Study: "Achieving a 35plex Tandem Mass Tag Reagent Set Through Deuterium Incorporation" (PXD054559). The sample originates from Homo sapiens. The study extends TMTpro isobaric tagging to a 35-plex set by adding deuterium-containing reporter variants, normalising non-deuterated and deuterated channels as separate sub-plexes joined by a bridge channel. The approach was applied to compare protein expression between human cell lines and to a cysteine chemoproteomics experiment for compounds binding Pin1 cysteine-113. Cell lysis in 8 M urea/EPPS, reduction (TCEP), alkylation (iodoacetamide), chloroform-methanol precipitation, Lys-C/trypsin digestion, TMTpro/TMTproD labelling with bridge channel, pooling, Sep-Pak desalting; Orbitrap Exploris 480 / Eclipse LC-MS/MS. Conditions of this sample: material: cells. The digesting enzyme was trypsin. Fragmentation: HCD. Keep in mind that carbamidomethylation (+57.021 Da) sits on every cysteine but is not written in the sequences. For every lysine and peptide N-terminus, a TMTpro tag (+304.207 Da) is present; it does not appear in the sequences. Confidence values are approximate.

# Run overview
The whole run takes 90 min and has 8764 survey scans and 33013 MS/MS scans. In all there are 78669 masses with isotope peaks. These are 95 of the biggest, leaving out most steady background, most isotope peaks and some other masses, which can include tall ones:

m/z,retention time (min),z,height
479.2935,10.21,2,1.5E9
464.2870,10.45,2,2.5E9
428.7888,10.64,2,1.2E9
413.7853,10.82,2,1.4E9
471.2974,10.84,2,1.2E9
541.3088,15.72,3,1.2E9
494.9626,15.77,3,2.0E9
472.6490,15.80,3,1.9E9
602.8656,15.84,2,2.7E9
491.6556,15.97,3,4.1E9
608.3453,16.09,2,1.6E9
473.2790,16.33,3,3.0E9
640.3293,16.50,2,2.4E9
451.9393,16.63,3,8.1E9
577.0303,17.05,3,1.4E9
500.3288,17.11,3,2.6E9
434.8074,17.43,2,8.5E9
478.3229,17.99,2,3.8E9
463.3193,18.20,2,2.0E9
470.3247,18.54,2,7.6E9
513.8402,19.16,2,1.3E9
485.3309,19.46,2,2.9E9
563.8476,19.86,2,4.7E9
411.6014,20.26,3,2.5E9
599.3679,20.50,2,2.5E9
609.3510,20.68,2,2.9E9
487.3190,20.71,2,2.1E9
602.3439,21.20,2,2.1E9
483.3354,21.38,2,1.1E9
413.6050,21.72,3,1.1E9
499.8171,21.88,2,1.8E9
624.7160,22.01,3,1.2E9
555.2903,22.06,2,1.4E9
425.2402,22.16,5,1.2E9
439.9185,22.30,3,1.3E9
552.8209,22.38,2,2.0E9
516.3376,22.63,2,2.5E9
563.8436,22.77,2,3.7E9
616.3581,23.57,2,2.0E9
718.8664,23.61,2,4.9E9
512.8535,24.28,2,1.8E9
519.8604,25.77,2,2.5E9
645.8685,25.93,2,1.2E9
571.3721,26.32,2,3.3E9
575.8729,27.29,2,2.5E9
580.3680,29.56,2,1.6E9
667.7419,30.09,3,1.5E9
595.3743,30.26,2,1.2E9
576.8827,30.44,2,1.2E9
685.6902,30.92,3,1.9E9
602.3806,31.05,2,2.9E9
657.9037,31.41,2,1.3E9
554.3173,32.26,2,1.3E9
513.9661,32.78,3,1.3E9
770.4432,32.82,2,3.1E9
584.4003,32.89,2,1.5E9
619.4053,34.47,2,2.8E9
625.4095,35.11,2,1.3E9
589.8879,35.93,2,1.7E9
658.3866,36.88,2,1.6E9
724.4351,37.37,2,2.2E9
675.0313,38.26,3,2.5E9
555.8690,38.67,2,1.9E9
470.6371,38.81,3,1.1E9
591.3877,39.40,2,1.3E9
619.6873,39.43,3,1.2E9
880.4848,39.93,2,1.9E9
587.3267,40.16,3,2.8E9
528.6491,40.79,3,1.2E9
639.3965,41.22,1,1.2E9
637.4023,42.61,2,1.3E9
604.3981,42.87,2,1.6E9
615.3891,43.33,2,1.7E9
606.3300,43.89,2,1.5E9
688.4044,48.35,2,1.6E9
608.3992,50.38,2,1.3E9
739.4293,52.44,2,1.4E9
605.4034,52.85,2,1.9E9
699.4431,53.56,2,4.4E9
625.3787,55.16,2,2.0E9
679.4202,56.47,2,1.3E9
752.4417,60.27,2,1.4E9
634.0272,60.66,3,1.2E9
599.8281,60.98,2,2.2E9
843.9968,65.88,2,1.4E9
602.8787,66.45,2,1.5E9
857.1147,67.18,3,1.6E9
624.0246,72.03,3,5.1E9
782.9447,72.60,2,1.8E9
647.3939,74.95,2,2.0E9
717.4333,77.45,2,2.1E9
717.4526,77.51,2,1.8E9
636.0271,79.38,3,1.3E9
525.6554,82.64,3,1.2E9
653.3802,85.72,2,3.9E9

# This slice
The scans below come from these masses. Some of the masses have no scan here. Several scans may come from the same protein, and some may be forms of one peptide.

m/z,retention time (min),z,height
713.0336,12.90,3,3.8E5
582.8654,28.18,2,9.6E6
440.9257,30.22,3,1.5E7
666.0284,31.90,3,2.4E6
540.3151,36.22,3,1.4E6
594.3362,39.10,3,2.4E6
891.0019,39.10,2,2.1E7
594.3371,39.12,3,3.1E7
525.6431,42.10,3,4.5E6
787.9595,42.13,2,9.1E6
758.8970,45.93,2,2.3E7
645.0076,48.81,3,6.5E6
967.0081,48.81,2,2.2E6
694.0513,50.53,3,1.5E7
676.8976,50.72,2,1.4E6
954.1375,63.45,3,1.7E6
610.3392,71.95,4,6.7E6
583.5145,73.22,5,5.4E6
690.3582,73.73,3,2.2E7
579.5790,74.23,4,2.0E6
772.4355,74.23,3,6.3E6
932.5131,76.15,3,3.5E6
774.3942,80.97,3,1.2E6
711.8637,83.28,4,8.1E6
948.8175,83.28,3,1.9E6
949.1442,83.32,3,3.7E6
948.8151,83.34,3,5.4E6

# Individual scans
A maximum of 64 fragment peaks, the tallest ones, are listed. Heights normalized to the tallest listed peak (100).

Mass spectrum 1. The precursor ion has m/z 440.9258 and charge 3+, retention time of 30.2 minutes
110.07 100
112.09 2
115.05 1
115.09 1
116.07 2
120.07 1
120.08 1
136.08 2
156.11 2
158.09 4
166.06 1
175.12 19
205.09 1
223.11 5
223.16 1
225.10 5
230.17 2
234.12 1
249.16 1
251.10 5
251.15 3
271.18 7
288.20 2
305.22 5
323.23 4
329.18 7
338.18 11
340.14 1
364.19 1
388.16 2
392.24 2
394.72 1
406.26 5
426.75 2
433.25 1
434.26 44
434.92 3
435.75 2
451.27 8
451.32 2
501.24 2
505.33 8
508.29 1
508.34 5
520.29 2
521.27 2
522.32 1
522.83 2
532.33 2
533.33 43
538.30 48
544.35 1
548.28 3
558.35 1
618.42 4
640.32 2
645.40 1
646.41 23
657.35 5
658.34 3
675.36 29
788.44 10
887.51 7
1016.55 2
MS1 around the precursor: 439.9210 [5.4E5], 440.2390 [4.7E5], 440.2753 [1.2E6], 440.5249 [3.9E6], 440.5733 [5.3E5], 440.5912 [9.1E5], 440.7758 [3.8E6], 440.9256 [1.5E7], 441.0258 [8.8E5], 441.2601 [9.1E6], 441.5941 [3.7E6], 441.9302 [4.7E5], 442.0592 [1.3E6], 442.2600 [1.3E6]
Proposed peptide: EVLHSYLR (99%)
Ions assigned:
110.07 100 imm(H)
112.09 2 imm(R-NH3)
115.05 1 ?
115.09 1 ?
116.07 2 ?
120.07 1 ?
120.08 1 ?
136.08 2 imm(Y)
156.11 2 ?
158.09 4 y1-NH3
166.06 1 ?
175.12 19 y1
205.09 1 ?
223.11 5 int. SY-CO
223.16 1 int. LH-CO
225.10 5 int. HS
230.17 2 ?
234.12 1 ?
249.16 1 ?
251.10 5 int. SY
251.15 3 int. LH
271.18 7 y2-NH3
288.20 2 y2
305.22 5 whole tag
323.23 4 ?
329.18 7 y5-H2O++
338.18 11 y5++
340.14 1 ?
364.19 1 int. SYL
388.16 2 int. HSY
392.24 2 b4++
394.72 1 y6++
406.26 5 a1
426.75 2 b5-H2O++
433.25 1 ?
434.26 44 b1
434.92 3 precursor-H2O+++
435.75 2 b5++
451.27 8 y3
451.32 2 ?
501.24 2 int. LHSY
505.33 8 a2
508.29 1 b6-H2O++
508.34 5 ?
520.29 2 y4-H2O
521.27 2 ?
522.32 1 ?
522.83 2 ?
532.33 2 ?
533.33 43 b2
538.30 48 y4
544.35 1 ?
548.28 3 ?
558.35 1 ?
618.42 4 a3
640.32 2 ?
645.40 1 ?
646.41 23 b3
657.35 5 y5-H2O
658.34 3 y5-NH3
675.36 29 y5
788.44 10 y6
887.51 7 y7
1016.55 2 ?

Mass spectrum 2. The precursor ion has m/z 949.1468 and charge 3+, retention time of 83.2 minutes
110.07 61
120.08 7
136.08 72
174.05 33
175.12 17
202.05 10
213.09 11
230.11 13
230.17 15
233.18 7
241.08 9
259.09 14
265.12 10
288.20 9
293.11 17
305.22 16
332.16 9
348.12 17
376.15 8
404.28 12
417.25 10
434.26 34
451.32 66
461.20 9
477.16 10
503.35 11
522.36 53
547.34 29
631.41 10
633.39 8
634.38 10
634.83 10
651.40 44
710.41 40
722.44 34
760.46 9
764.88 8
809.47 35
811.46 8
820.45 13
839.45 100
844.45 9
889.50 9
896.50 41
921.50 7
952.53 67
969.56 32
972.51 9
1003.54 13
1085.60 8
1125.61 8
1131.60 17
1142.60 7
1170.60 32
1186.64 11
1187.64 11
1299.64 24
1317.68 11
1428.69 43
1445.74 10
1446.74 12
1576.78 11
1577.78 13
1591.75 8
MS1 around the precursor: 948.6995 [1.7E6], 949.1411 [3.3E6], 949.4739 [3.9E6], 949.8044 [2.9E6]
Proposed peptide: VVQEENQHMQ(deam)MTIQALQDELR (55%); alternatively VVQEENQHMQMTIQALQDELR selected as M+1 (40%)
Ions assigned under the best match:
110.07 61 imm(H)
120.08 7 ?
136.08 72 ?
174.05 33 ?
175.12 17 y1
202.05 10 ?
213.09 11 ?
230.11 13 ?
230.17 15 ?
233.18 7 ?
241.08 9 ?
259.09 14 ?
265.12 10 ?
288.20 9 y2
293.11 17 ?
305.22 16 whole tag
332.16 9 ?
348.12 17 ?
376.15 8 ?
404.28 12 b1
417.25 10 y3
434.26 34 ?
451.32 66 ?
461.20 9 ?
477.16 10 ?
503.35 11 b2
522.36 53 ?
547.34 29 ?
631.41 10 b3
633.39 8 ?
634.38 10 ?
634.83 10 b8++
651.40 44 ?
710.41 40 ?
722.44 34 ?
760.46 9 b4
764.88 8 b10++
809.47 35 ?
811.46 8 ?
820.45 13 ?
839.45 100 ?
844.45 9 y7
889.50 9 b5
896.50 41 ?
921.50 7 ?
952.53 67 ?
969.56 32 ?
972.51 9 y8
1003.54 13 b6
1085.60 8 y9
1125.61 8 ?
1131.60 17 b7
1142.60 7 ?
1170.60 32 ?
1186.64 11 y10
1187.64 11 y10 isotope
1299.64 24 ?
1317.68 11 y11
1428.69 43 ?
1445.74 10 ?
1446.74 12 y12
1576.78 11 ?
1577.78 13 y13
1591.75 8 ?

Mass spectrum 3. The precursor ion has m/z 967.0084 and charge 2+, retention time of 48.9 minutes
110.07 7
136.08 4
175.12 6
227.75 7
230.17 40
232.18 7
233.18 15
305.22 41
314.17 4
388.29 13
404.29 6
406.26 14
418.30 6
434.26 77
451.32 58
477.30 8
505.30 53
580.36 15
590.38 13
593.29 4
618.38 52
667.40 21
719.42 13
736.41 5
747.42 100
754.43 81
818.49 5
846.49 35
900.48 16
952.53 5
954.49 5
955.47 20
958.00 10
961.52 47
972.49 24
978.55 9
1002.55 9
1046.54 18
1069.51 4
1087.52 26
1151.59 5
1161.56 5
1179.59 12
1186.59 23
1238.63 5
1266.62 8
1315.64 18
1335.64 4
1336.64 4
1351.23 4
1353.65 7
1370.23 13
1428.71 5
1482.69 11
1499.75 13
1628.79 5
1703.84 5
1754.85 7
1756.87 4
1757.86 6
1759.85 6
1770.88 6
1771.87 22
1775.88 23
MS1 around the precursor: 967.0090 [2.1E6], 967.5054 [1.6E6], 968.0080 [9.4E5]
Proposed peptide: EALEVDW(diox)SSEK (90%)
Ions assigned:
110.07 7 ?
136.08 4 ?
175.12 6 ?
227.75 7 ?
230.17 40 ?
232.18 7 ?
233.18 15 ?
305.22 41 whole tag
314.17 4 int. ALE
388.29 13 ?
404.29 6 ?
406.26 14 a1
418.30 6 ?
434.26 77 b1
451.32 58 y1
477.30 8 a2
505.30 53 b2
580.36 15 y2
590.38 13 a3
593.29 4 ?
618.38 52 b3
667.40 21 y3
719.42 13 a4
736.41 5 y4-H2O
747.42 100 b4
754.43 81 y4
818.49 5 ?
846.49 35 b5
900.48 16 ?
952.53 5 ?
954.49 5 y5-H2O
955.47 20 y5-NH3
958.00 10 precursor-H2O++
961.52 47 b6
972.49 24 y5
978.55 9 ?
1002.55 9 ?
1046.54 18 ?
1069.51 4 y6-H2O
1087.52 26 y6
1151.59 5 a7
1161.56 5 ?
1179.59 12 b7
1186.59 23 y7
1238.63 5 a8
1266.62 8 b8
1315.64 18 y8
1335.64 4 b9-H2O
1336.64 4 ?
1351.23 4 ?
1353.65 7 b9
1370.23 13 ?
1428.71 5 y9
1482.69 11 b10
1499.75 13 y10
1628.79 5 ?
1703.84 5 ?
1754.85 7 ?
1756.87 4 ?
1757.86 6 ?
1759.85 6 ?
1770.88 6 ?
1771.87 22 ?
1775.88 23 ?

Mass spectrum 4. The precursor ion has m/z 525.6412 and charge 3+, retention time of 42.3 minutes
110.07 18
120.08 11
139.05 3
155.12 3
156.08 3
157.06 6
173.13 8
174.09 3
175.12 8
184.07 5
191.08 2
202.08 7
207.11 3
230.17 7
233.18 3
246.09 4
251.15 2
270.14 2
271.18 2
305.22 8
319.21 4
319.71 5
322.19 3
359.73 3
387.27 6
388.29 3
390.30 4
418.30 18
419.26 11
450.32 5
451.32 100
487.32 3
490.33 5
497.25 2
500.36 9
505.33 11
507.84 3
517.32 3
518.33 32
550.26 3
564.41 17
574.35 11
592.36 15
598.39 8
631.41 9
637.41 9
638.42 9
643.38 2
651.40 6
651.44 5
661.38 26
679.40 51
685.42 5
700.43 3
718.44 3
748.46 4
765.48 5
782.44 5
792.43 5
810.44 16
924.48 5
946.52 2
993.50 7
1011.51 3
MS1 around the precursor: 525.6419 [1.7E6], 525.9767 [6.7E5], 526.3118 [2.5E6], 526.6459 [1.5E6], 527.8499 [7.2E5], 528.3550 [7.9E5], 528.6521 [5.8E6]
Proposed peptide: LSSSMNSIK (99%)
Ions assigned:
110.07 18 ?
120.08 11 ?
139.05 3 ?
155.12 3 ?
156.08 3 ?
157.06 6 ?
173.13 8 ?
174.09 3 int. NS-CO
175.12 8 ?
184.07 5 int. NS-H2O
191.08 2 ?
202.08 7 int. NS
207.11 3 ?
230.17 7 ?
233.18 3 ?
246.09 4 int. MN
251.15 2 ?
270.14 2 ?
271.18 2 ?
305.22 8 whole tag
319.21 4 ?
319.71 5 ?
322.19 3 ?
359.73 3 ?
387.27 6 ?
388.29 3 ?
390.30 4 a1
418.30 18 b1
419.26 11 ?
450.32 5 ?
451.32 100 y1
487.32 3 b2-H2O
490.33 5 ?
497.25 2 ?
500.36 9 ?
505.33 11 b2
507.84 3 ?
517.32 3 ?
518.33 32 ?
550.26 3 ?
564.41 17 y2
574.35 11 b3-H2O
592.36 15 b3
598.39 8 ?
631.41 9 ?
637.41 9 ?
638.42 9 ?
643.38 2 ?
651.40 6 a4
651.44 5 y3
661.38 26 b4-H2O
679.40 51 b4
685.42 5 ?
700.43 3 ?
718.44 3 ?
748.46 4 y4-NH3
765.48 5 y4
782.44 5 a5
792.43 5 b5-H2O
810.44 16 b5
924.48 5 b6
946.52 2 ?
993.50 7 b7-H2O
1011.51 3 b7

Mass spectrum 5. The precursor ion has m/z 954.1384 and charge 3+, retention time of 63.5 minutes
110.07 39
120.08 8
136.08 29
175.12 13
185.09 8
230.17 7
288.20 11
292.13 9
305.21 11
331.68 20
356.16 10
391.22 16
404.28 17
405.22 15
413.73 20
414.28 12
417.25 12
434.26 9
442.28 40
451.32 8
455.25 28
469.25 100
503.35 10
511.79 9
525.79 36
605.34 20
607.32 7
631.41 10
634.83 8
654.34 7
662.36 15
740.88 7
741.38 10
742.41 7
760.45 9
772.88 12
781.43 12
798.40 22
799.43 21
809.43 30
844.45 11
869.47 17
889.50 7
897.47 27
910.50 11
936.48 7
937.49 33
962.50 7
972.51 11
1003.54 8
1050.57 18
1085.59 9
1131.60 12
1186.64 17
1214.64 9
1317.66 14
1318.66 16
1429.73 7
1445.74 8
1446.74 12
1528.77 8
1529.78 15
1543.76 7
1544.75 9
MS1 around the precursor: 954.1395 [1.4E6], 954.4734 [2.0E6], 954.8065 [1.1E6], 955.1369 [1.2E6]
Proposed peptide: VVQEENQHM(ox)QMTIQALQDELR (90%)
Ions assigned:
110.07 39 imm(H)
120.08 8 ?
136.08 29 ?
175.12 13 y1
185.09 8 ?
230.17 7 ?
288.20 11 y2
292.13 9 ?
305.21 11 whole tag
331.68 20 ?
356.16 10 ?
391.22 16 ?
404.28 17 b1
405.22 15 ?
413.73 20 ?
414.28 12 ?
417.25 12 y3
434.26 9 ?
442.28 40 ?
451.32 8 ?
455.25 28 ?
469.25 100 ?
503.35 10 b2
511.79 9 ?
525.79 36 ?
605.34 20 ?
607.32 7 ?
631.41 10 b3
634.83 8 b8++
654.34 7 ?
662.36 15 ?
740.88 7 ?
741.38 10 ?
742.41 7 ?
760.45 9 b4
772.88 12 ?
781.43 12 ?
798.40 22 ?
799.43 21 ?
809.43 30 ?
844.45 11 y7
869.47 17 ?
889.50 7 b5
897.47 27 ?
910.50 11 ?
936.48 7 ?
937.49 33 ?
962.50 7 ?
972.51 11 y8
1003.54 8 b6
1050.57 18 ?
1085.59 9 y9
1131.60 12 b7
1186.64 17 y10
1214.64 9 ?
1317.66 14 ?
1318.66 16 ?
1429.73 7 ?
1445.74 8 y12
1446.74 12 y12 isotope
1528.77 8 ?
1529.78 15 ?
1543.76 7 b10
1544.75 9 ?

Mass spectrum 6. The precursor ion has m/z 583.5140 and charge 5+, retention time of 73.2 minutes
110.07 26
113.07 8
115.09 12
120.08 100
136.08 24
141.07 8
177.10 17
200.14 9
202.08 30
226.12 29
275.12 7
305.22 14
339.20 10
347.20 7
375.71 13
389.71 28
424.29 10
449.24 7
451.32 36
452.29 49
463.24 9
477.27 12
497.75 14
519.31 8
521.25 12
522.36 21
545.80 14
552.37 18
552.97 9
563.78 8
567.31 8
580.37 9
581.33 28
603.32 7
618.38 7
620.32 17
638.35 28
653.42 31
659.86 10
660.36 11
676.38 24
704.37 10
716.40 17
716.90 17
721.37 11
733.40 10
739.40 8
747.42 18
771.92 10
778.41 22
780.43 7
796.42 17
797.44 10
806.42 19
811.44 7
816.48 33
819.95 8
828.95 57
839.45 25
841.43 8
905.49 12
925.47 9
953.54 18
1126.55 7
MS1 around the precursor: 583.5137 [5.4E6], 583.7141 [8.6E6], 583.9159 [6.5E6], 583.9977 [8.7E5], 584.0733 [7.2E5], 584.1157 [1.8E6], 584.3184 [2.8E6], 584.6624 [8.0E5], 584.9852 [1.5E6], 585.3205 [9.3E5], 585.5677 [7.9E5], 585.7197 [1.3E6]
Proposed peptide: FEGTGFSNIPQLIDHHYTTK (99%)
Ions assigned:
110.07 26 imm(H)
113.07 8 ?
115.09 12 ?
120.08 100 imm(F)
136.08 24 imm(Y)
141.07 8 ?
177.10 17 ?
200.14 9 ?
202.08 30 int. SN
226.12 29 int. PQ
275.12 7 int. HH
305.22 14 whole tag
339.20 10 int. IPQ
347.20 7 ?
375.71 13 ?
389.71 28 ?
424.29 10 a1
449.24 7 ?
451.32 36 y1
452.29 49 b1
463.24 9 ?
477.27 12 y5++
497.75 14 ?
519.31 8 ?
521.25 12 ?
522.36 21 ?
545.80 14 y6++
552.37 18 y2
552.97 9 y11+++
563.78 8 ?
567.31 8 int. PQLID
580.37 9 ?
581.33 28 b2
603.32 7 y7++
618.38 7 ?
620.32 17 ?
638.35 28 b3
653.42 31 y3
659.86 10 y8++
660.36 11 y8++ isotope
676.38 24 ?
704.37 10 int. PQLIDH
716.40 17 y9++
716.90 17 y9++ isotope
721.37 11 ?
733.40 10 ?
739.40 8 b4
747.42 18 ?
771.92 10 y10-NH3++
778.41 22 y18+++
780.43 7 y10++
796.42 17 b5
797.44 10 ?
806.42 19 ?
811.44 7 ?
816.48 33 y4
819.95 8 y11-H2O++
828.95 57 y11++
839.45 25 ?
841.43 8 ?
905.49 12 ?
925.47 9 b6-H2O
953.54 18 y5
1126.55 7 b8-H2O

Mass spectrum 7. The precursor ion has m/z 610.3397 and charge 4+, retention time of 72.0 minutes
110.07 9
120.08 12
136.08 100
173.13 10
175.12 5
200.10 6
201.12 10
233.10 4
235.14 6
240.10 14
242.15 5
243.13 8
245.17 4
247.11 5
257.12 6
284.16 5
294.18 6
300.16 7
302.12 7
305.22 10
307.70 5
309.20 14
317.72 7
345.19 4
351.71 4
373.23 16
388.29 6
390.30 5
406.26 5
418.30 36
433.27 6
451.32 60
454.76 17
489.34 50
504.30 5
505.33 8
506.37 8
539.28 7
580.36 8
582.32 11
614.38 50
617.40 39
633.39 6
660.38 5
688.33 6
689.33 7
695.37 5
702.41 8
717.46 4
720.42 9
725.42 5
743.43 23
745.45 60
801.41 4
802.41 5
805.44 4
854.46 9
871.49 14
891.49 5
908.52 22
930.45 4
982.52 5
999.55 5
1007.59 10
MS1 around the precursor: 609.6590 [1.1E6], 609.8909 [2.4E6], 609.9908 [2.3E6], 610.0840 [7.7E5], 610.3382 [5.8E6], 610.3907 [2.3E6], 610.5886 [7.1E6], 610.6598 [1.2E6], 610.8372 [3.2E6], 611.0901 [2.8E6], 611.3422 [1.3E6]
Proposed peptide: LAQQYVMTSLQQEYK (99%)
Ions assigned:
110.07 9 ?
120.08 12 ?
136.08 100 imm(Y)
173.13 10 int. SL-CO
175.12 5 ?
200.10 6 int. AQ
201.12 10 int. SL
233.10 4 int. MT
235.14 6 ?
240.10 14 ?
242.15 5 int. LQ
243.13 8 ?
245.17 4 ?
247.11 5 ?
257.12 6 int. QQ
284.16 5 ?
294.18 6 ?
300.16 7 ?
302.12 7 ?
305.22 10 whole tag
307.70 5 y2++
309.20 14 ?
317.72 7 ?
345.19 4 ?
351.71 4 ?
373.23 16 ?
388.29 6 ?
390.30 5 a1
406.26 5 ?
418.30 36 b1
433.27 6 ?
451.32 60 y1
454.76 17 ?
489.34 50 b2
504.30 5 ?
505.33 8 ?
506.37 8 ?
539.28 7 ?
580.36 8 ?
582.32 11 ?
614.38 50 y2
617.40 39 b3
633.39 6 ?
660.38 5 ?
688.33 6 ?
689.33 7 ?
695.37 5 ?
702.41 8 ?
717.46 4 a4
720.42 9 ?
725.42 5 y3-H2O
743.43 23 y3
745.45 60 b4
801.41 4 ?
802.41 5 ?
805.44 4 ?
854.46 9 y4-NH3
871.49 14 y4
891.49 5 b5-NH3
908.52 22 b5
930.45 4 ?
982.52 5 y5-NH3
999.55 5 y5
1007.59 10 b6

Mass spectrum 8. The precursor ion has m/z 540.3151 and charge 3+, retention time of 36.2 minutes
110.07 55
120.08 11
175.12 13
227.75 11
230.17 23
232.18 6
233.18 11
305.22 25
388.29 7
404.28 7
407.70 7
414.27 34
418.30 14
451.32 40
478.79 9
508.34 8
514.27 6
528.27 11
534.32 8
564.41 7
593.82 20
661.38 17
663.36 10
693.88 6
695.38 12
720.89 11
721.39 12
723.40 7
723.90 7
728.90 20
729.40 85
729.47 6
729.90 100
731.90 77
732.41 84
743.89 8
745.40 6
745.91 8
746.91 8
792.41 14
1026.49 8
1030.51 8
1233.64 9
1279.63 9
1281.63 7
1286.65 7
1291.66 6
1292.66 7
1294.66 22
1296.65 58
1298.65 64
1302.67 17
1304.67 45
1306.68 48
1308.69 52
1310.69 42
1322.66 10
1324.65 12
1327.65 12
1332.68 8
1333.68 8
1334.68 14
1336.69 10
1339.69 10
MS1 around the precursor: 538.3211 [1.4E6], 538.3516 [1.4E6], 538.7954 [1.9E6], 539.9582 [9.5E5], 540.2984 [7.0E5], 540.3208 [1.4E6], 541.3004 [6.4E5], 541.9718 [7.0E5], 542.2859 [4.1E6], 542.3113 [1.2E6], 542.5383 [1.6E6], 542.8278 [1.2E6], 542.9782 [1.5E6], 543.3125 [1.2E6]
Proposed peptide: unassigned

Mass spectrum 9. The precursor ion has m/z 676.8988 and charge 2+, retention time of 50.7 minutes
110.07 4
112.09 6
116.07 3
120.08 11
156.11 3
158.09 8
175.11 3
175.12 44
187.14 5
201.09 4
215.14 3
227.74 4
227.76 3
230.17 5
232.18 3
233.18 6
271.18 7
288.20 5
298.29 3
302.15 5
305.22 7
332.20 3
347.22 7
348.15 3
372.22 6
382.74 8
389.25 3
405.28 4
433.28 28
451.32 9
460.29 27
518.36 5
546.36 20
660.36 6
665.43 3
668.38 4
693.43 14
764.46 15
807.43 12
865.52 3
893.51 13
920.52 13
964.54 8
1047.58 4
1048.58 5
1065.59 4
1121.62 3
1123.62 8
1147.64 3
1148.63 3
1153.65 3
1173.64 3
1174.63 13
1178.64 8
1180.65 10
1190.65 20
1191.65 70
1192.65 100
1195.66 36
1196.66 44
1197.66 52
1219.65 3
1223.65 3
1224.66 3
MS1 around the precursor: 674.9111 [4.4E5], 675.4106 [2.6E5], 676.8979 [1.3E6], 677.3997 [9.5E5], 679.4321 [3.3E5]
Proposed peptide: QIFAEATLR (99%)
Ions assigned:
110.07 4 ?
112.09 6 imm(R-NH3)
116.07 3 ?
120.08 11 imm(F)
156.11 3 ?
158.09 8 y1-NH3
175.11 3 ?
175.12 44 y1
187.14 5 ?
201.09 4 ?
215.14 3 ?
227.74 4 ?
227.76 3 ?
230.17 5 ?
232.18 3 ?
233.18 6 ?
271.18 7 y2-NH3
288.20 5 y2
298.29 3 ?
302.15 5 ?
305.22 7 whole tag
332.20 3 int. IFA
347.22 7 ?
348.15 3 int. FAE
372.22 6 y3-NH3
382.74 8 ?
389.25 3 y3
405.28 4 a1
433.28 28 b1
451.32 9 ?
460.29 27 y4
518.36 5 a2
546.36 20 b2
660.36 6 y6
665.43 3 a3
668.38 4 precursor-NH3++
693.43 14 b3
764.46 15 b4
807.43 12 y7
865.52 3 ?
893.51 13 b5
920.52 13 y8
964.54 8 b6
1047.58 4 b7-H2O
1048.58 5 ?
1065.59 4 b7
1121.62 3 ?
1123.62 8 ?
1147.64 3 ?
1148.63 3 ?
1153.65 3 ?
1173.64 3 ?
1174.63 13 ?
1178.64 8 ?
1180.65 10 ?
1190.65 20 ?
1191.65 70 ?
1192.65 100 ?
1195.66 36 ?
1196.66 44 ?
1197.66 52 ?
1219.65 3 ?
1223.65 3 ?
1224.66 3 ?

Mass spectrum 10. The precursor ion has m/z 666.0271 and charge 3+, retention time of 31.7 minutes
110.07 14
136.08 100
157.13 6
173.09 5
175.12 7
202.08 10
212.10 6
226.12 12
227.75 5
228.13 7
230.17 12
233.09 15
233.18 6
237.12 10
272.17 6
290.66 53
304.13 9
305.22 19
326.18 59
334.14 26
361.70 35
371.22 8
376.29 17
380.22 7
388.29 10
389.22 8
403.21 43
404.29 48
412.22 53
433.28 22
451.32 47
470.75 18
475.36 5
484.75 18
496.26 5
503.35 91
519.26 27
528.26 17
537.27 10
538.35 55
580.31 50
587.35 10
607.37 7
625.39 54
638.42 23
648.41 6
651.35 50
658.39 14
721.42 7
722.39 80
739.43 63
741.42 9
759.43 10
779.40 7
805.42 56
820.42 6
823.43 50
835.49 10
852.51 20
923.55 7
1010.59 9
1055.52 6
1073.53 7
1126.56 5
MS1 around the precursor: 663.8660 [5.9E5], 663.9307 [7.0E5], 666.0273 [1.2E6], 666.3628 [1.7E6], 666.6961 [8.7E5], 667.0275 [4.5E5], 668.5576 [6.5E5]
Proposed peptide: GAM(ox)AATYSALNSSK (99%)
Ions assigned:
110.07 14 ?
136.08 100 imm(Y)
157.13 6 ?
173.09 5 int. AT
175.12 7 ?
202.08 10 int. NS
212.10 6 ?
226.12 12 ?
227.75 5 ?
228.13 7 int. LN
230.17 12 ?
233.09 15 ?
233.18 6 ?
237.12 10 ?
272.17 6 ?
290.66 53 ?
304.13 9 ?
305.22 19 whole tag
326.18 59 ?
334.14 26 ?
361.70 35 ?
371.22 8 ?
376.29 17 ?
380.22 7 ?
388.29 10 ?
389.22 8 ?
403.21 43 ?
404.29 48 ?
412.22 53 ?
433.28 22 b2
451.32 47 y1
470.75 18 ?
475.36 5 ?
484.75 18 ?
496.26 5 ?
503.35 91 ?
519.26 27 ?
528.26 17 ?
537.27 10 ?
538.35 55 y2
580.31 50 b3
587.35 10 b4-CH4SO
607.37 7 y3-H2O
625.39 54 y3
638.42 23 ?
648.41 6 ?
651.35 50 b4
658.39 14 b5-CH4SO
721.42 7 y4-H2O
722.39 80 b5
739.43 63 y4
741.42 9 ?
759.43 10 b6-CH4SO
779.40 7 ?
805.42 56 b6-H2O
820.42 6 ?
823.43 50 b6
835.49 10 y5-NH3
852.51 20 y5
923.55 7 y6
1010.59 9 y7
1055.52 6 b8-H2O
1073.53 7 b8
1126.56 5 b9-H2O

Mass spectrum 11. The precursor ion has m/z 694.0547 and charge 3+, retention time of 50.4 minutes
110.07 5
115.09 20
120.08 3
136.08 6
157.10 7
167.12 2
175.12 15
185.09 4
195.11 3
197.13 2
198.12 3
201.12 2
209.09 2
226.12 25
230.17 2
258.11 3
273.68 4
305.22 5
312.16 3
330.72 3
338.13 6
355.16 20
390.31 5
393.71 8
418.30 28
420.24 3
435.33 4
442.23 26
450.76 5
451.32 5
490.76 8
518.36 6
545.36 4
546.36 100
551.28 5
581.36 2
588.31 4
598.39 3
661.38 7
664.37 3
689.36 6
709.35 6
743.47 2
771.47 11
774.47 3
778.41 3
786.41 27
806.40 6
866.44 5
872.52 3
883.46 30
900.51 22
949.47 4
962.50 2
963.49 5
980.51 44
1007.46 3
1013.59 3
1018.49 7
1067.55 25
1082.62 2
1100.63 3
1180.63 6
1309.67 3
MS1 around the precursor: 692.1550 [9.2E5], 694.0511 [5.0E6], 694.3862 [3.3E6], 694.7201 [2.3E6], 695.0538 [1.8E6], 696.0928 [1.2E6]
Proposed peptide: LQPQEISPPPTANLDR (99%)
Ions assigned:
110.07 5 ?
115.09 20 ?
120.08 3 ?
136.08 6 ?
157.10 7 int. SP-CO
167.12 2 int. PP-CO
175.12 15 y1
185.09 4 int. SP
195.11 3 int. PP
197.13 2 ?
198.12 3 int. QP-CO
201.12 2 int. IS
209.09 2 ?
226.12 25 int. QP
230.17 2 ?
258.11 3 int. QE
273.68 4 ?
305.22 5 whole tag
312.16 3 ?
330.72 3 ?
338.13 6 ?
355.16 20 int. PQE
390.31 5 a1
393.71 8 y7++
418.30 28 b1
420.24 3 ?
435.33 4 ?
442.23 26 y8++
450.76 5 ?
451.32 5 ?
490.76 8 y9++
518.36 6 a2
545.36 4 ?
546.36 100 b2
551.28 5 ?
581.36 2 ?
588.31 4 y5
598.39 3 ?
661.38 7 ?
664.37 3 ?
689.36 6 y6
709.35 6 ?
743.47 2 a4
771.47 11 b4
774.47 3 ?
778.41 3 ?
786.41 27 y7
806.40 6 ?
866.44 5 y8-NH3
872.52 3 a5
883.46 30 y8
900.51 22 b5
949.47 4 ?
962.50 2 y9-H2O
963.49 5 y9-NH3
980.51 44 y9
1007.46 3 ?
1013.59 3 b6
1018.49 7 ?
1067.55 25 y10
1082.62 2 b7-H2O
1100.63 3 b7
1180.63 6 y11
1309.67 3 y12

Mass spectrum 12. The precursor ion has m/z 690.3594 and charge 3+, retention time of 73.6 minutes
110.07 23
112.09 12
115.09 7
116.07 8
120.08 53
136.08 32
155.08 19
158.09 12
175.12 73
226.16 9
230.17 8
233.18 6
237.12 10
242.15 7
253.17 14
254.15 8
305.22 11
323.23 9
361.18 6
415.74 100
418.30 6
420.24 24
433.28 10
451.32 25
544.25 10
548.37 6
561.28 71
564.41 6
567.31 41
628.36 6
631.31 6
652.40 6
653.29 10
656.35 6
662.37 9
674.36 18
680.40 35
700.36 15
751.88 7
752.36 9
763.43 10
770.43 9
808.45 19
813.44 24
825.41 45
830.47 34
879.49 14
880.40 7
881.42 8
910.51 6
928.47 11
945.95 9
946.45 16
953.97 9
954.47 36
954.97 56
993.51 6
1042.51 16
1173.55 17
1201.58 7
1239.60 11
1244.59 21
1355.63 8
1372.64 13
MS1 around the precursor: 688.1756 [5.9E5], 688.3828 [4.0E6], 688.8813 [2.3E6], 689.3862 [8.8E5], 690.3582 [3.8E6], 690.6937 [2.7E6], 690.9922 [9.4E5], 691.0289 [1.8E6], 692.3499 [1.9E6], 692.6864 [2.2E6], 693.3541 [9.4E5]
Proposed peptide: DFLQAMNDIRPSAMR (99%)
Ions assigned:
110.07 23 ?
112.09 12 imm(R-NH3)
115.09 7 ?
116.07 8 ?
120.08 53 imm(F)
136.08 32 ?
155.08 19 ?
158.09 12 y1-NH3
175.12 73 y1
226.16 9 ?
230.17 8 ?
233.18 6 ?
237.12 10 ?
242.15 7 int. LQ
253.17 14 ?
254.15 8 ?
305.22 11 whole tag
323.23 9 ?
361.18 6 ?
415.74 100 y7++
418.30 6 ?
420.24 24 b1
433.28 10 ?
451.32 25 ?
544.25 10 y5-NH3
548.37 6 ?
561.28 71 y5
564.41 6 ?
567.31 41 b2
628.36 6 ?
631.31 6 y11++
652.40 6 a3
653.29 10 ?
656.35 6 ?
662.37 9 ?
674.36 18 ?
680.40 35 b3
700.36 15 y6-NH3
751.88 7 y13++
752.36 9 ?
763.43 10 ?
770.43 9 ?
808.45 19 b4
813.44 24 y7-NH3
825.41 45 y14++
830.47 34 y7
879.49 14 b5
880.40 7 ?
881.42 8 ?
910.51 6 ?
928.47 11 y8-NH3
945.95 9 ?
946.45 16 ?
953.97 9 ?
954.47 36 ?
954.97 56 ?
993.51 6 b6-NH3
1042.51 16 y9-NH3
1173.55 17 y10-NH3
1201.58 7 ?
1239.60 11 b8
1244.59 21 y11-NH3
1355.63 8 ?
1372.64 13 y12-NH3

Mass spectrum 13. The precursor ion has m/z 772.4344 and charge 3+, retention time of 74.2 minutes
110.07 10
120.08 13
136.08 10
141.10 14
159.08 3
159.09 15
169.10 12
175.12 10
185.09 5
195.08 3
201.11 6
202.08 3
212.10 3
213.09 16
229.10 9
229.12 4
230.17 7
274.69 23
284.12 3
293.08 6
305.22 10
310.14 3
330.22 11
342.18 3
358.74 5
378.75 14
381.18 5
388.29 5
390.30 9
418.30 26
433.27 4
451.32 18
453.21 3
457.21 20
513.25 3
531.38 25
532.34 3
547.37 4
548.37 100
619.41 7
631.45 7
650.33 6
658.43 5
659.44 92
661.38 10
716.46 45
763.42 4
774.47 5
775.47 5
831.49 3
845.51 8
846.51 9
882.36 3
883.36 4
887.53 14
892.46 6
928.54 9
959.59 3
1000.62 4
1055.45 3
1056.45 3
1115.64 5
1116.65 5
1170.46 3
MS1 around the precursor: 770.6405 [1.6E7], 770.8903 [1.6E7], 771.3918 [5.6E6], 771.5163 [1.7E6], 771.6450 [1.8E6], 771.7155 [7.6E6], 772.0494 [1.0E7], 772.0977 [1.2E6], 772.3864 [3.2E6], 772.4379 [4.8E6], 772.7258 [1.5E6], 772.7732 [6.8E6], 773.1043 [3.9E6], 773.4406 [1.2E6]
Proposed peptide: ILQPMLDASNPDPAPK (99%)
Ions assigned:
110.07 10 ?
120.08 13 ?
136.08 10 ?
141.10 14 int. PA-CO
159.08 3 int. AS
159.09 15 ?
169.10 12 int. PA
175.12 10 ?
185.09 5 int. PD-CO
195.08 3 ?
201.11 6 int. PM-CO
202.08 3 int. SN
212.10 3 int. NP
213.09 16 int. PD
229.10 9 int. PM
229.12 4 int. LD
230.17 7 ?
274.69 23 y2++
284.12 3 int. DPA
293.08 6 ?
305.22 10 whole tag
310.14 3 int. PDP
330.22 11 ?
342.18 3 int. PML
358.74 5 y4++
378.75 14 ?
381.18 5 int. PDPA
388.29 5 ?
390.30 9 a1
418.30 26 b1
433.27 4 ?
451.32 18 y1
453.21 3 ?
457.21 20 int. PMLD
513.25 3 ?
531.38 25 b2
532.34 3 ?
547.37 4 ?
548.37 100 y2
619.41 7 y3
631.45 7 a3
650.33 6 ?
658.43 5 ?
659.44 92 b3
661.38 10 ?
716.46 45 y4
763.42 4 ?
774.47 5 ?
775.47 5 ?
831.49 3 y5
845.51 8 ?
846.51 9 ?
882.36 3 ?
883.36 4 ?
887.53 14 b5
892.46 6 ?
928.54 9 y6
959.59 3 ?
1000.62 4 b6
1055.45 3 ?
1056.45 3 ?
1115.64 5 b7
1116.65 5 b7 isotope
1170.46 3 ?

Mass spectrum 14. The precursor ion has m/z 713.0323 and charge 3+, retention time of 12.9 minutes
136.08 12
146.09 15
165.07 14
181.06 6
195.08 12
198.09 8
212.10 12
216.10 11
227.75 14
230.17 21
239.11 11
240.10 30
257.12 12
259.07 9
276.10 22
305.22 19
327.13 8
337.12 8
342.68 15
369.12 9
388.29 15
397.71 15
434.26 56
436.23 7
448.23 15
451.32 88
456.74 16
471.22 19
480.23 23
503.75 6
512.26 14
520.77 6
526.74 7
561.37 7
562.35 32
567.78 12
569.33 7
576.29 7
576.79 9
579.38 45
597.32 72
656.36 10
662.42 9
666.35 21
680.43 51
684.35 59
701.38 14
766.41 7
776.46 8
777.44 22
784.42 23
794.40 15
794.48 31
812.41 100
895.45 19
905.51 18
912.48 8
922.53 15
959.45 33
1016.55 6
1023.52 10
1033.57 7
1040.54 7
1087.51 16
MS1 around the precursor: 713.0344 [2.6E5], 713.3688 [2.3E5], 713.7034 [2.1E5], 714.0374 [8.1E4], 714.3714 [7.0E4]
Proposed peptide: EYSQM(ox)QQQNTQK (99%)
Ions assigned:
136.08 12 imm(Y)
146.09 15 ?
165.07 14 ?
181.06 6 ?
195.08 12 ?
198.09 8 int. SQ-H2O
212.10 12 ?
216.10 11 int. SQ
227.75 14 ?
230.17 21 ?
239.11 11 ?
240.10 30 ?
257.12 12 int. QQ
259.07 9 ?
276.10 22 int. QM(ox)
305.22 19 whole tag
327.13 8 ?
337.12 8 ?
342.68 15 ?
369.12 9 ?
388.29 15 ?
397.71 15 ?
434.26 56 b1
436.23 7 ?
448.23 15 ?
451.32 88 y1
456.74 16 ?
471.22 19 ?
480.23 23 ?
503.75 6 ?
512.26 14 ?
520.77 6 ?
526.74 7 ?
561.37 7 y2-H2O
562.35 32 y2-NH3
567.78 12 ?
569.33 7 a2
576.29 7 ?
576.79 9 ?
579.38 45 y2
597.32 72 b2
656.36 10 a3
662.42 9 y3-H2O
666.35 21 b3-H2O
680.43 51 y3
684.35 59 b3
701.38 14 ?
766.41 7 ?
776.46 8 y4-H2O
777.44 22 y4-NH3
784.42 23 a4
794.40 15 b4-H2O
794.48 31 y4
812.41 100 b4
895.45 19 b5-CH4SO
905.51 18 y5-NH3
912.48 8 ?
922.53 15 y5
959.45 33 b5
1016.55 6 ?
1023.52 10 b6-CH4SO
1033.57 7 y6-NH3
1040.54 7 ?
1087.51 16 b6

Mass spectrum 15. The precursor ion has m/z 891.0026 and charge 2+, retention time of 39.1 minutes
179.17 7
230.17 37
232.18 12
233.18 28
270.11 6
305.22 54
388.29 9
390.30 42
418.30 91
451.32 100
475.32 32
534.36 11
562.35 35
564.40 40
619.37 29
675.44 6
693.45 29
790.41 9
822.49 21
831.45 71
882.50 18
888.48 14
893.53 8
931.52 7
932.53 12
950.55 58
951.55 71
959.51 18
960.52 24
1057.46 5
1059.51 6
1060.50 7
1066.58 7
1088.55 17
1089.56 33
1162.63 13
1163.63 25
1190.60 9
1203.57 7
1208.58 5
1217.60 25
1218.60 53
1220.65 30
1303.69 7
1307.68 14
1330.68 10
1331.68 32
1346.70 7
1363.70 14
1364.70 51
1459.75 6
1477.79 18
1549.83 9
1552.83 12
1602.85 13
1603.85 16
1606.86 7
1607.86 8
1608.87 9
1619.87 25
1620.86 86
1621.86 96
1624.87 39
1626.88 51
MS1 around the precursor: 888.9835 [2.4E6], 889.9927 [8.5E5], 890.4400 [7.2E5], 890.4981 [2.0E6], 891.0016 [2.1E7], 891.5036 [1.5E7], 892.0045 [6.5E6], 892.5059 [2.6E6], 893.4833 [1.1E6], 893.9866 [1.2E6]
Proposed peptide: LGSGPDGAEEIK (99%)
Ions assigned:
179.17 7 ?
230.17 37 ?
232.18 12 ?
233.18 28 ?
270.11 6 int. GPD
305.22 54 whole tag
388.29 9 ?
390.30 42 a1
418.30 91 b1
451.32 100 y1
475.32 32 b2
534.36 11 a3
562.35 35 b3
564.40 40 y2
619.37 29 b4
675.44 6 y3-H2O
693.45 29 y3
790.41 9 ?
822.49 21 y4
831.45 71 b6
882.50 18 ?
888.48 14 b7
893.53 8 y5
931.52 7 ?
932.53 12 ?
950.55 58 y6
951.55 71 ?
959.51 18 b8
960.52 24 ?
1057.46 5 ?
1059.51 6 ?
1060.50 7 ?
1066.58 7 ?
1088.55 17 b9
1089.56 33 ?
1162.63 13 y8
1163.63 25 ?
1190.60 9 ?
1203.57 7 ?
1208.58 5 ?
1217.60 25 b10
1218.60 53 ?
1220.65 30 ?
1303.69 7 ?
1307.68 14 ?
1330.68 10 b11
1331.68 32 ?
1346.70 7 ?
1363.70 14 y11
1364.70 51 ?
1459.75 6 ?
1477.79 18 ?
1549.83 9 ?
1552.83 12 ?
1602.85 13 ?
1603.85 16 ?
1606.86 7 ?
1607.86 8 ?
1608.87 9 ?
1619.87 25 ?
1620.86 86 ?
1621.86 96 ?
1624.87 39 ?
1626.88 51 ?

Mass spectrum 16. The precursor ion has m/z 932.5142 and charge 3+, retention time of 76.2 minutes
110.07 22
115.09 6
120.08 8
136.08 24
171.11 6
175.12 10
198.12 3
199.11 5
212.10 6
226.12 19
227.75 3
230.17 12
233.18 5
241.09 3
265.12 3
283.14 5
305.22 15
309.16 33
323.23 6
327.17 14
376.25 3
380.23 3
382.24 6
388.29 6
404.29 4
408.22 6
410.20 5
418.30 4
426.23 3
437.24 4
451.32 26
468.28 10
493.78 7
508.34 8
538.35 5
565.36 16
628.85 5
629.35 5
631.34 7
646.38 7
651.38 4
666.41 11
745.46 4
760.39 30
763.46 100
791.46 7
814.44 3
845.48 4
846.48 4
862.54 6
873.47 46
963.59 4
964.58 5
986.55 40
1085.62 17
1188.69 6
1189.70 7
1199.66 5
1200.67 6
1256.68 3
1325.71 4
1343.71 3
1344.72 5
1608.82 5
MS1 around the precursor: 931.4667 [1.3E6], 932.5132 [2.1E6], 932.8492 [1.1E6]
Proposed peptide: YYELIVNGSYTPQTVPTGGK (99%)
Ions assigned:
110.07 22 ?
115.09 6 ?
120.08 8 ?
136.08 24 imm(Y)
171.11 6 int. TP-CO
175.12 10 ?
198.12 3 int. PQ-CO
199.11 5 int. TP
212.10 6 ?
226.12 19 int. PQ
227.75 3 ?
230.17 12 ?
233.18 5 ?
241.09 3 ?
265.12 3 int. YT
283.14 5 ?
305.22 15 whole tag
309.16 33 int. TPQ-H2O
323.23 6 ?
327.17 14 int. TPQ
376.25 3 ?
380.23 3 ?
382.24 6 y5++
388.29 6 ?
404.29 4 ?
408.22 6 ?
410.20 5 ?
418.30 4 ?
426.23 3 int. PQTV
437.24 4 ?
451.32 26 y1
468.28 10 b1
493.78 7 ?
508.34 8 y2
538.35 5 ?
565.36 16 y3
628.85 5 ?
629.35 5 ?
631.34 7 b2
646.38 7 ?
651.38 4 ?
666.41 11 y4
745.46 4 y5-H2O
760.39 30 b3
763.46 100 y5
791.46 7 ?
814.44 3 ?
845.48 4 a4
846.48 4 a4 isotope
862.54 6 y6
873.47 46 b4
963.59 4 y7
964.58 5 ?
986.55 40 b5
1085.62 17 b6
1188.69 6 y9
1189.70 7 y9 isotope
1199.66 5 b7
1200.67 6 b7 isotope
1256.68 3 b8
1325.71 4 b9-H2O
1343.71 3 b9
1344.72 5 b9 isotope
1608.82 5 ?

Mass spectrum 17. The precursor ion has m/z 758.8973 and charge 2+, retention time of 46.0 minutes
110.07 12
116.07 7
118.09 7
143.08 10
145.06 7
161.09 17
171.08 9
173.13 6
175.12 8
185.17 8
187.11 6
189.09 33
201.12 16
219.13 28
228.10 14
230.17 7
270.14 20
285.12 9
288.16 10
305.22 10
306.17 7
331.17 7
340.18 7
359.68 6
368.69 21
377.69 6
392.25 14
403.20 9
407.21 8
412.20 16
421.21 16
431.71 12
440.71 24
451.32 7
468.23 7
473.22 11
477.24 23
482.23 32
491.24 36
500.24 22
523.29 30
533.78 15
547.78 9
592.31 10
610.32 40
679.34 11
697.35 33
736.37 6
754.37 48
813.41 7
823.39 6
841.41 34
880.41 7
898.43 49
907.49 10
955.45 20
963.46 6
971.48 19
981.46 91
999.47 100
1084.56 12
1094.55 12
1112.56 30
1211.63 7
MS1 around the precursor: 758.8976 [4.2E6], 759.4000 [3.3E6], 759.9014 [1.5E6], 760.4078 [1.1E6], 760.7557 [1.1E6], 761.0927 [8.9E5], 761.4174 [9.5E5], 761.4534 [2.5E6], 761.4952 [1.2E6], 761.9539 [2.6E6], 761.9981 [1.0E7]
Proposed peptide: SMSSGSGTLVSTV (99%)
Ions assigned:
110.07 12 ?
116.07 7 ?
118.09 7 y1
143.08 10 ?
145.06 7 int. SG
161.09 17 int. ST-CO
171.08 9 int. ST-H2O
173.13 6 ?
175.12 8 ?
185.17 8 ?
187.11 6 int. VS
189.09 33 int. ST
201.12 16 y2-H2O
219.13 28 y2
228.10 14 ?
230.17 7 ?
270.14 20 ?
285.12 9 ?
288.16 10 y3-H2O
305.22 10 whole tag
306.17 7 y3
331.17 7 ?
340.18 7 ?
359.68 6 ?
368.69 21 ?
377.69 6 ?
392.25 14 b1
403.20 9 ?
407.21 8 ?
412.20 16 ?
421.21 16 ?
431.71 12 ?
440.71 24 ?
451.32 7 ?
468.23 7 ?
473.22 11 ?
477.24 23 ?
482.23 32 ?
491.24 36 ?
500.24 22 ?
523.29 30 b2
533.78 15 ?
547.78 9 ?
592.31 10 b3-H2O
610.32 40 b3
679.34 11 b4-H2O
697.35 33 b4
736.37 6 b5-H2O
754.37 48 b5
813.41 7 a6
823.39 6 b6-H2O
841.41 34 b6
880.41 7 b7-H2O
898.43 49 b7
907.49 10 ?
955.45 20 ?
963.46 6 ?
971.48 19 a8
981.46 91 b8-H2O
999.47 100 b8
1084.56 12 a9
1094.55 12 b9-H2O
1112.56 30 b9
1211.63 7 b10

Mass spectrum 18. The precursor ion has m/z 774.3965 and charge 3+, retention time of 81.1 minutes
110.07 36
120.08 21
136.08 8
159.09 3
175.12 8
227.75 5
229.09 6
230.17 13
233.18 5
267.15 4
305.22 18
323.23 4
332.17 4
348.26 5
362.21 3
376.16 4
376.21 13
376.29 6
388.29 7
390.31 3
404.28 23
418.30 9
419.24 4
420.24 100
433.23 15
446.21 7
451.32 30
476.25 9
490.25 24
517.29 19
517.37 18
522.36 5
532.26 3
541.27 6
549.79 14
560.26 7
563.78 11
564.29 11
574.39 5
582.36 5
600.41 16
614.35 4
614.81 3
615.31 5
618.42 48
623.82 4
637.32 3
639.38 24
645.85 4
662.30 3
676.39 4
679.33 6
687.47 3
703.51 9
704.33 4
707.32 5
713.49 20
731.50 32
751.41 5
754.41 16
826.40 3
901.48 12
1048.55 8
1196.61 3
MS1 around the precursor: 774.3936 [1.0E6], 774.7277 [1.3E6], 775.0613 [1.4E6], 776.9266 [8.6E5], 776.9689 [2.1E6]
Proposed peptide: DPPHNNFFFFDGMK (99%)
Ions assigned:
110.07 36 imm(H)
120.08 21 imm(F)
136.08 8 ?
159.09 3 ?
175.12 8 ?
227.75 5 ?
229.09 6 int. NN
230.17 13 ?
233.18 5 ?
267.15 4 ?
305.22 18 whole tag
323.23 4 ?
332.17 4 int. PPH
348.26 5 ?
362.21 3 ?
376.16 4 int. NNF
376.21 13 b4++
376.29 6 ?
388.29 7 ?
390.31 3 ?
404.28 23 ?
418.30 9 ?
419.24 4 ?
420.24 100 b1
433.23 15 b5++
446.21 7 int. PPHN
451.32 30 y1
476.25 9 ?
490.25 24 b6++
517.29 19 b2
517.37 18 ?
522.36 5 ?
532.26 3 ?
541.27 6 ?
549.79 14 ?
560.26 7 int. PPHNN
563.78 11 b7++
564.29 11 b7++ isotope
574.39 5 ?
582.36 5 y2
600.41 16 ?
614.35 4 b3
614.81 3 ?
615.31 5 ?
618.42 48 ?
623.82 4 ?
637.32 3 b8++
639.38 24 y3
645.85 4 ?
662.30 3 ?
676.39 4 ?
679.33 6 ?
687.47 3 ?
703.51 9 ?
704.33 4 ?
707.32 5 int. PPHNNF
713.49 20 ?
731.50 32 ?
751.41 5 b4
754.41 16 y4
826.40 3 ?
901.48 12 y5
1048.55 8 y6
1196.61 3 ?

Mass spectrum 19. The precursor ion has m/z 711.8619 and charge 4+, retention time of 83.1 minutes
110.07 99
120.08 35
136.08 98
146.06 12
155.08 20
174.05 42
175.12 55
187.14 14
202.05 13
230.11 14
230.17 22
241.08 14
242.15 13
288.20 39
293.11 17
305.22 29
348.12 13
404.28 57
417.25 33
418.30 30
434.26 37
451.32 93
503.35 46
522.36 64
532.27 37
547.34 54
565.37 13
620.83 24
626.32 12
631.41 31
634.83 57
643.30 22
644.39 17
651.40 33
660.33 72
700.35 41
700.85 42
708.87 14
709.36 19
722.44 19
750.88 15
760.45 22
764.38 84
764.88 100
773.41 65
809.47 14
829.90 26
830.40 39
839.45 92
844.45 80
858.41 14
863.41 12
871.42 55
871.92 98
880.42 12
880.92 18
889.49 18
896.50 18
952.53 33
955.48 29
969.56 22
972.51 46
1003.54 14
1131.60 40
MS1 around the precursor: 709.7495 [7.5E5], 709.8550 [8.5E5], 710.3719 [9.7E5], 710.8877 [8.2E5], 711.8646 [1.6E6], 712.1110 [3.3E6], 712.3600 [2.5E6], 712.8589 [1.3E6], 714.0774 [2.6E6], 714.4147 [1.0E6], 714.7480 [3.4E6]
Relative to scan 5, this peptide measures about 15.97 Da lighter. Recurring here: scan 5's b6, b7, b8++, y1, y2, y3, y7 and y8.
Proposed peptide: VVQEENQHMQMTIQALQDELR (99%)
Ions assigned:
110.07 99 imm(H)
120.08 35 ?
136.08 98 ?
146.06 12 ?
155.08 20 ?
174.05 42 ?
175.12 55 y1
187.14 14 ?
202.05 13 ?
230.11 14 ?
230.17 22 ?
241.08 14 ?
242.15 13 int. IQ
288.20 39 y2
293.11 17 ?
305.22 29 whole tag
348.12 13 ?
404.28 57 b1
417.25 33 y3
418.30 30 ?
434.26 37 ?
451.32 93 ?
503.35 46 b2
522.36 64 ?
532.27 37 y4
547.34 54 ?
565.37 13 ?
620.83 24 ?
626.32 12 b8-NH3++
631.41 31 b3
634.83 57 b8++
643.30 22 y5-NH3
644.39 17 ?
651.40 33 ?
660.33 72 y5
700.35 41 b9++
700.85 42 b9++ isotope
708.87 14 ?
709.36 19 ?
722.44 19 ?
750.88 15 ?
760.45 22 b4
764.38 84 b10++
764.88 100 b10++ isotope
773.41 65 y6
809.47 14 ?
829.90 26 b11++
830.40 39 b11++ isotope
839.45 92 ?
844.45 80 y7
858.41 14 ?
863.41 12 ?
871.42 55 b12-H2O++
871.92 98 b12-H2O++ isotope
880.42 12 b12++
880.92 18 b12++ isotope
889.49 18 b5
896.50 18 ?
952.53 33 ?
955.48 29 y8-NH3
969.56 22 ?
972.51 46 y8
1003.54 14 b6
1131.60 40 b7

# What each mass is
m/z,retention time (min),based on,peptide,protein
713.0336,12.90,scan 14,EYSQM(ox)QQQNTQK,PHF10
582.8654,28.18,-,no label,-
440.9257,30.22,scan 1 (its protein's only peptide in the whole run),EVLHSYLR,PMPCA (rests on one peptide)
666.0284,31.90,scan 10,GAM(ox)AATYSALNSSK,RPS6KA1
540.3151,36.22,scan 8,no label,-
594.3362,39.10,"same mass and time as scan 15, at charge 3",LGSGPDGAEEIK,RPS6KA1
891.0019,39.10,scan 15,LGSGPDGAEEIK,RPS6KA1
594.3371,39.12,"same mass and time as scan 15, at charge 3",LGSGPDGAEEIK,RPS6KA1
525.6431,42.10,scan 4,LSSSMNSIK,ERC1
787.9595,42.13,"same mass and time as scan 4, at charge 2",LSSSMNSIK,ERC1
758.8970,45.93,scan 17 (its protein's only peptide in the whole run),SMSSGSGTLVSTV,BAIAP2 (or a close relative) (rests on one peptide)
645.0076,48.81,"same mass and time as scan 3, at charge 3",EALEVDW(diox)SSEK,SAE1
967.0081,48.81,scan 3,EALEVDW(diox)SSEK,SAE1
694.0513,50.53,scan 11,LQPQEISPPPTANLDR,PTK2
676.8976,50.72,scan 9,QIFAEATLR,AFG2A
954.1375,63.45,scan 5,VVQEENQHM(ox)QMTIQALQDELR,ERC1
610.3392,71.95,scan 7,LAQQYVMTSLQQEYK,PTK2
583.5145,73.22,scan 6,FEGTGFSNIPQLIDHHYTTK,FER
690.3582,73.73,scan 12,DFLQAMNDIRPSAMR,AFG2A
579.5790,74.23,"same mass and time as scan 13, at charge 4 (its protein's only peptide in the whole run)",ILQPMLDASNPDPAPK,PKNOX2 (rests on one peptide)
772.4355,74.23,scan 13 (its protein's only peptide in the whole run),ILQPMLDASNPDPAPK,PKNOX2 (rests on one peptide)
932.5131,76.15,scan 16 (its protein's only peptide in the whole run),YYELIVNGSYTPQTVPTGGK,SETD1A (rests on one peptide)
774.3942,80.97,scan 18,DPPHNNFFFFDGMK,SAE1
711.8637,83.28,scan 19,VVQEENQHMQMTIQALQDELR,ERC1
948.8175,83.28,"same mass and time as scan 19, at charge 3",VVQEENQHMQMTIQALQDELR,ERC1
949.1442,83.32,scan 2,VVQEENQHMQ(deam)MTIQALQDELR (uncertain),ERC1
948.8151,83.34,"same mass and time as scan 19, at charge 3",VVQEENQHMQMTIQALQDELR,ERC1

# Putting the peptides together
- Scans 2, 4, 5 and 19: 2 peptides of ELKS/Rab6-interacting/CAST family member 1 (ERC1, Q8IUD2). These scans cover residues 179-187 and 217-237 of its 1116 residues.
- Scans 3 and 18: 2 peptides of SUMO-activating enzyme subunit 1 (SAE1, Q9UBE0). These scans cover residues 218-228 and 322-335 of its 346 residues.
- Scans 7 and 11: 2 peptides of Focal adhesion kinase 1 (PTK2, Q05397). These scans cover residues 904-919 and 1003-1017 of its 1052 residues.
- Scans 9 and 12: 2 peptides of ATPase family gene 2 protein homolog A (AFG2A, Q8NB90). These scans cover residues 437-445 and 601-615 of its 893 residues.
- Scans 10 and 15: 2 peptides of Ribosomal protein S6 kinase alpha-1 (RPS6KA1, Q15418). These scans cover residues 305-316 and 696-709 of its 735 residues.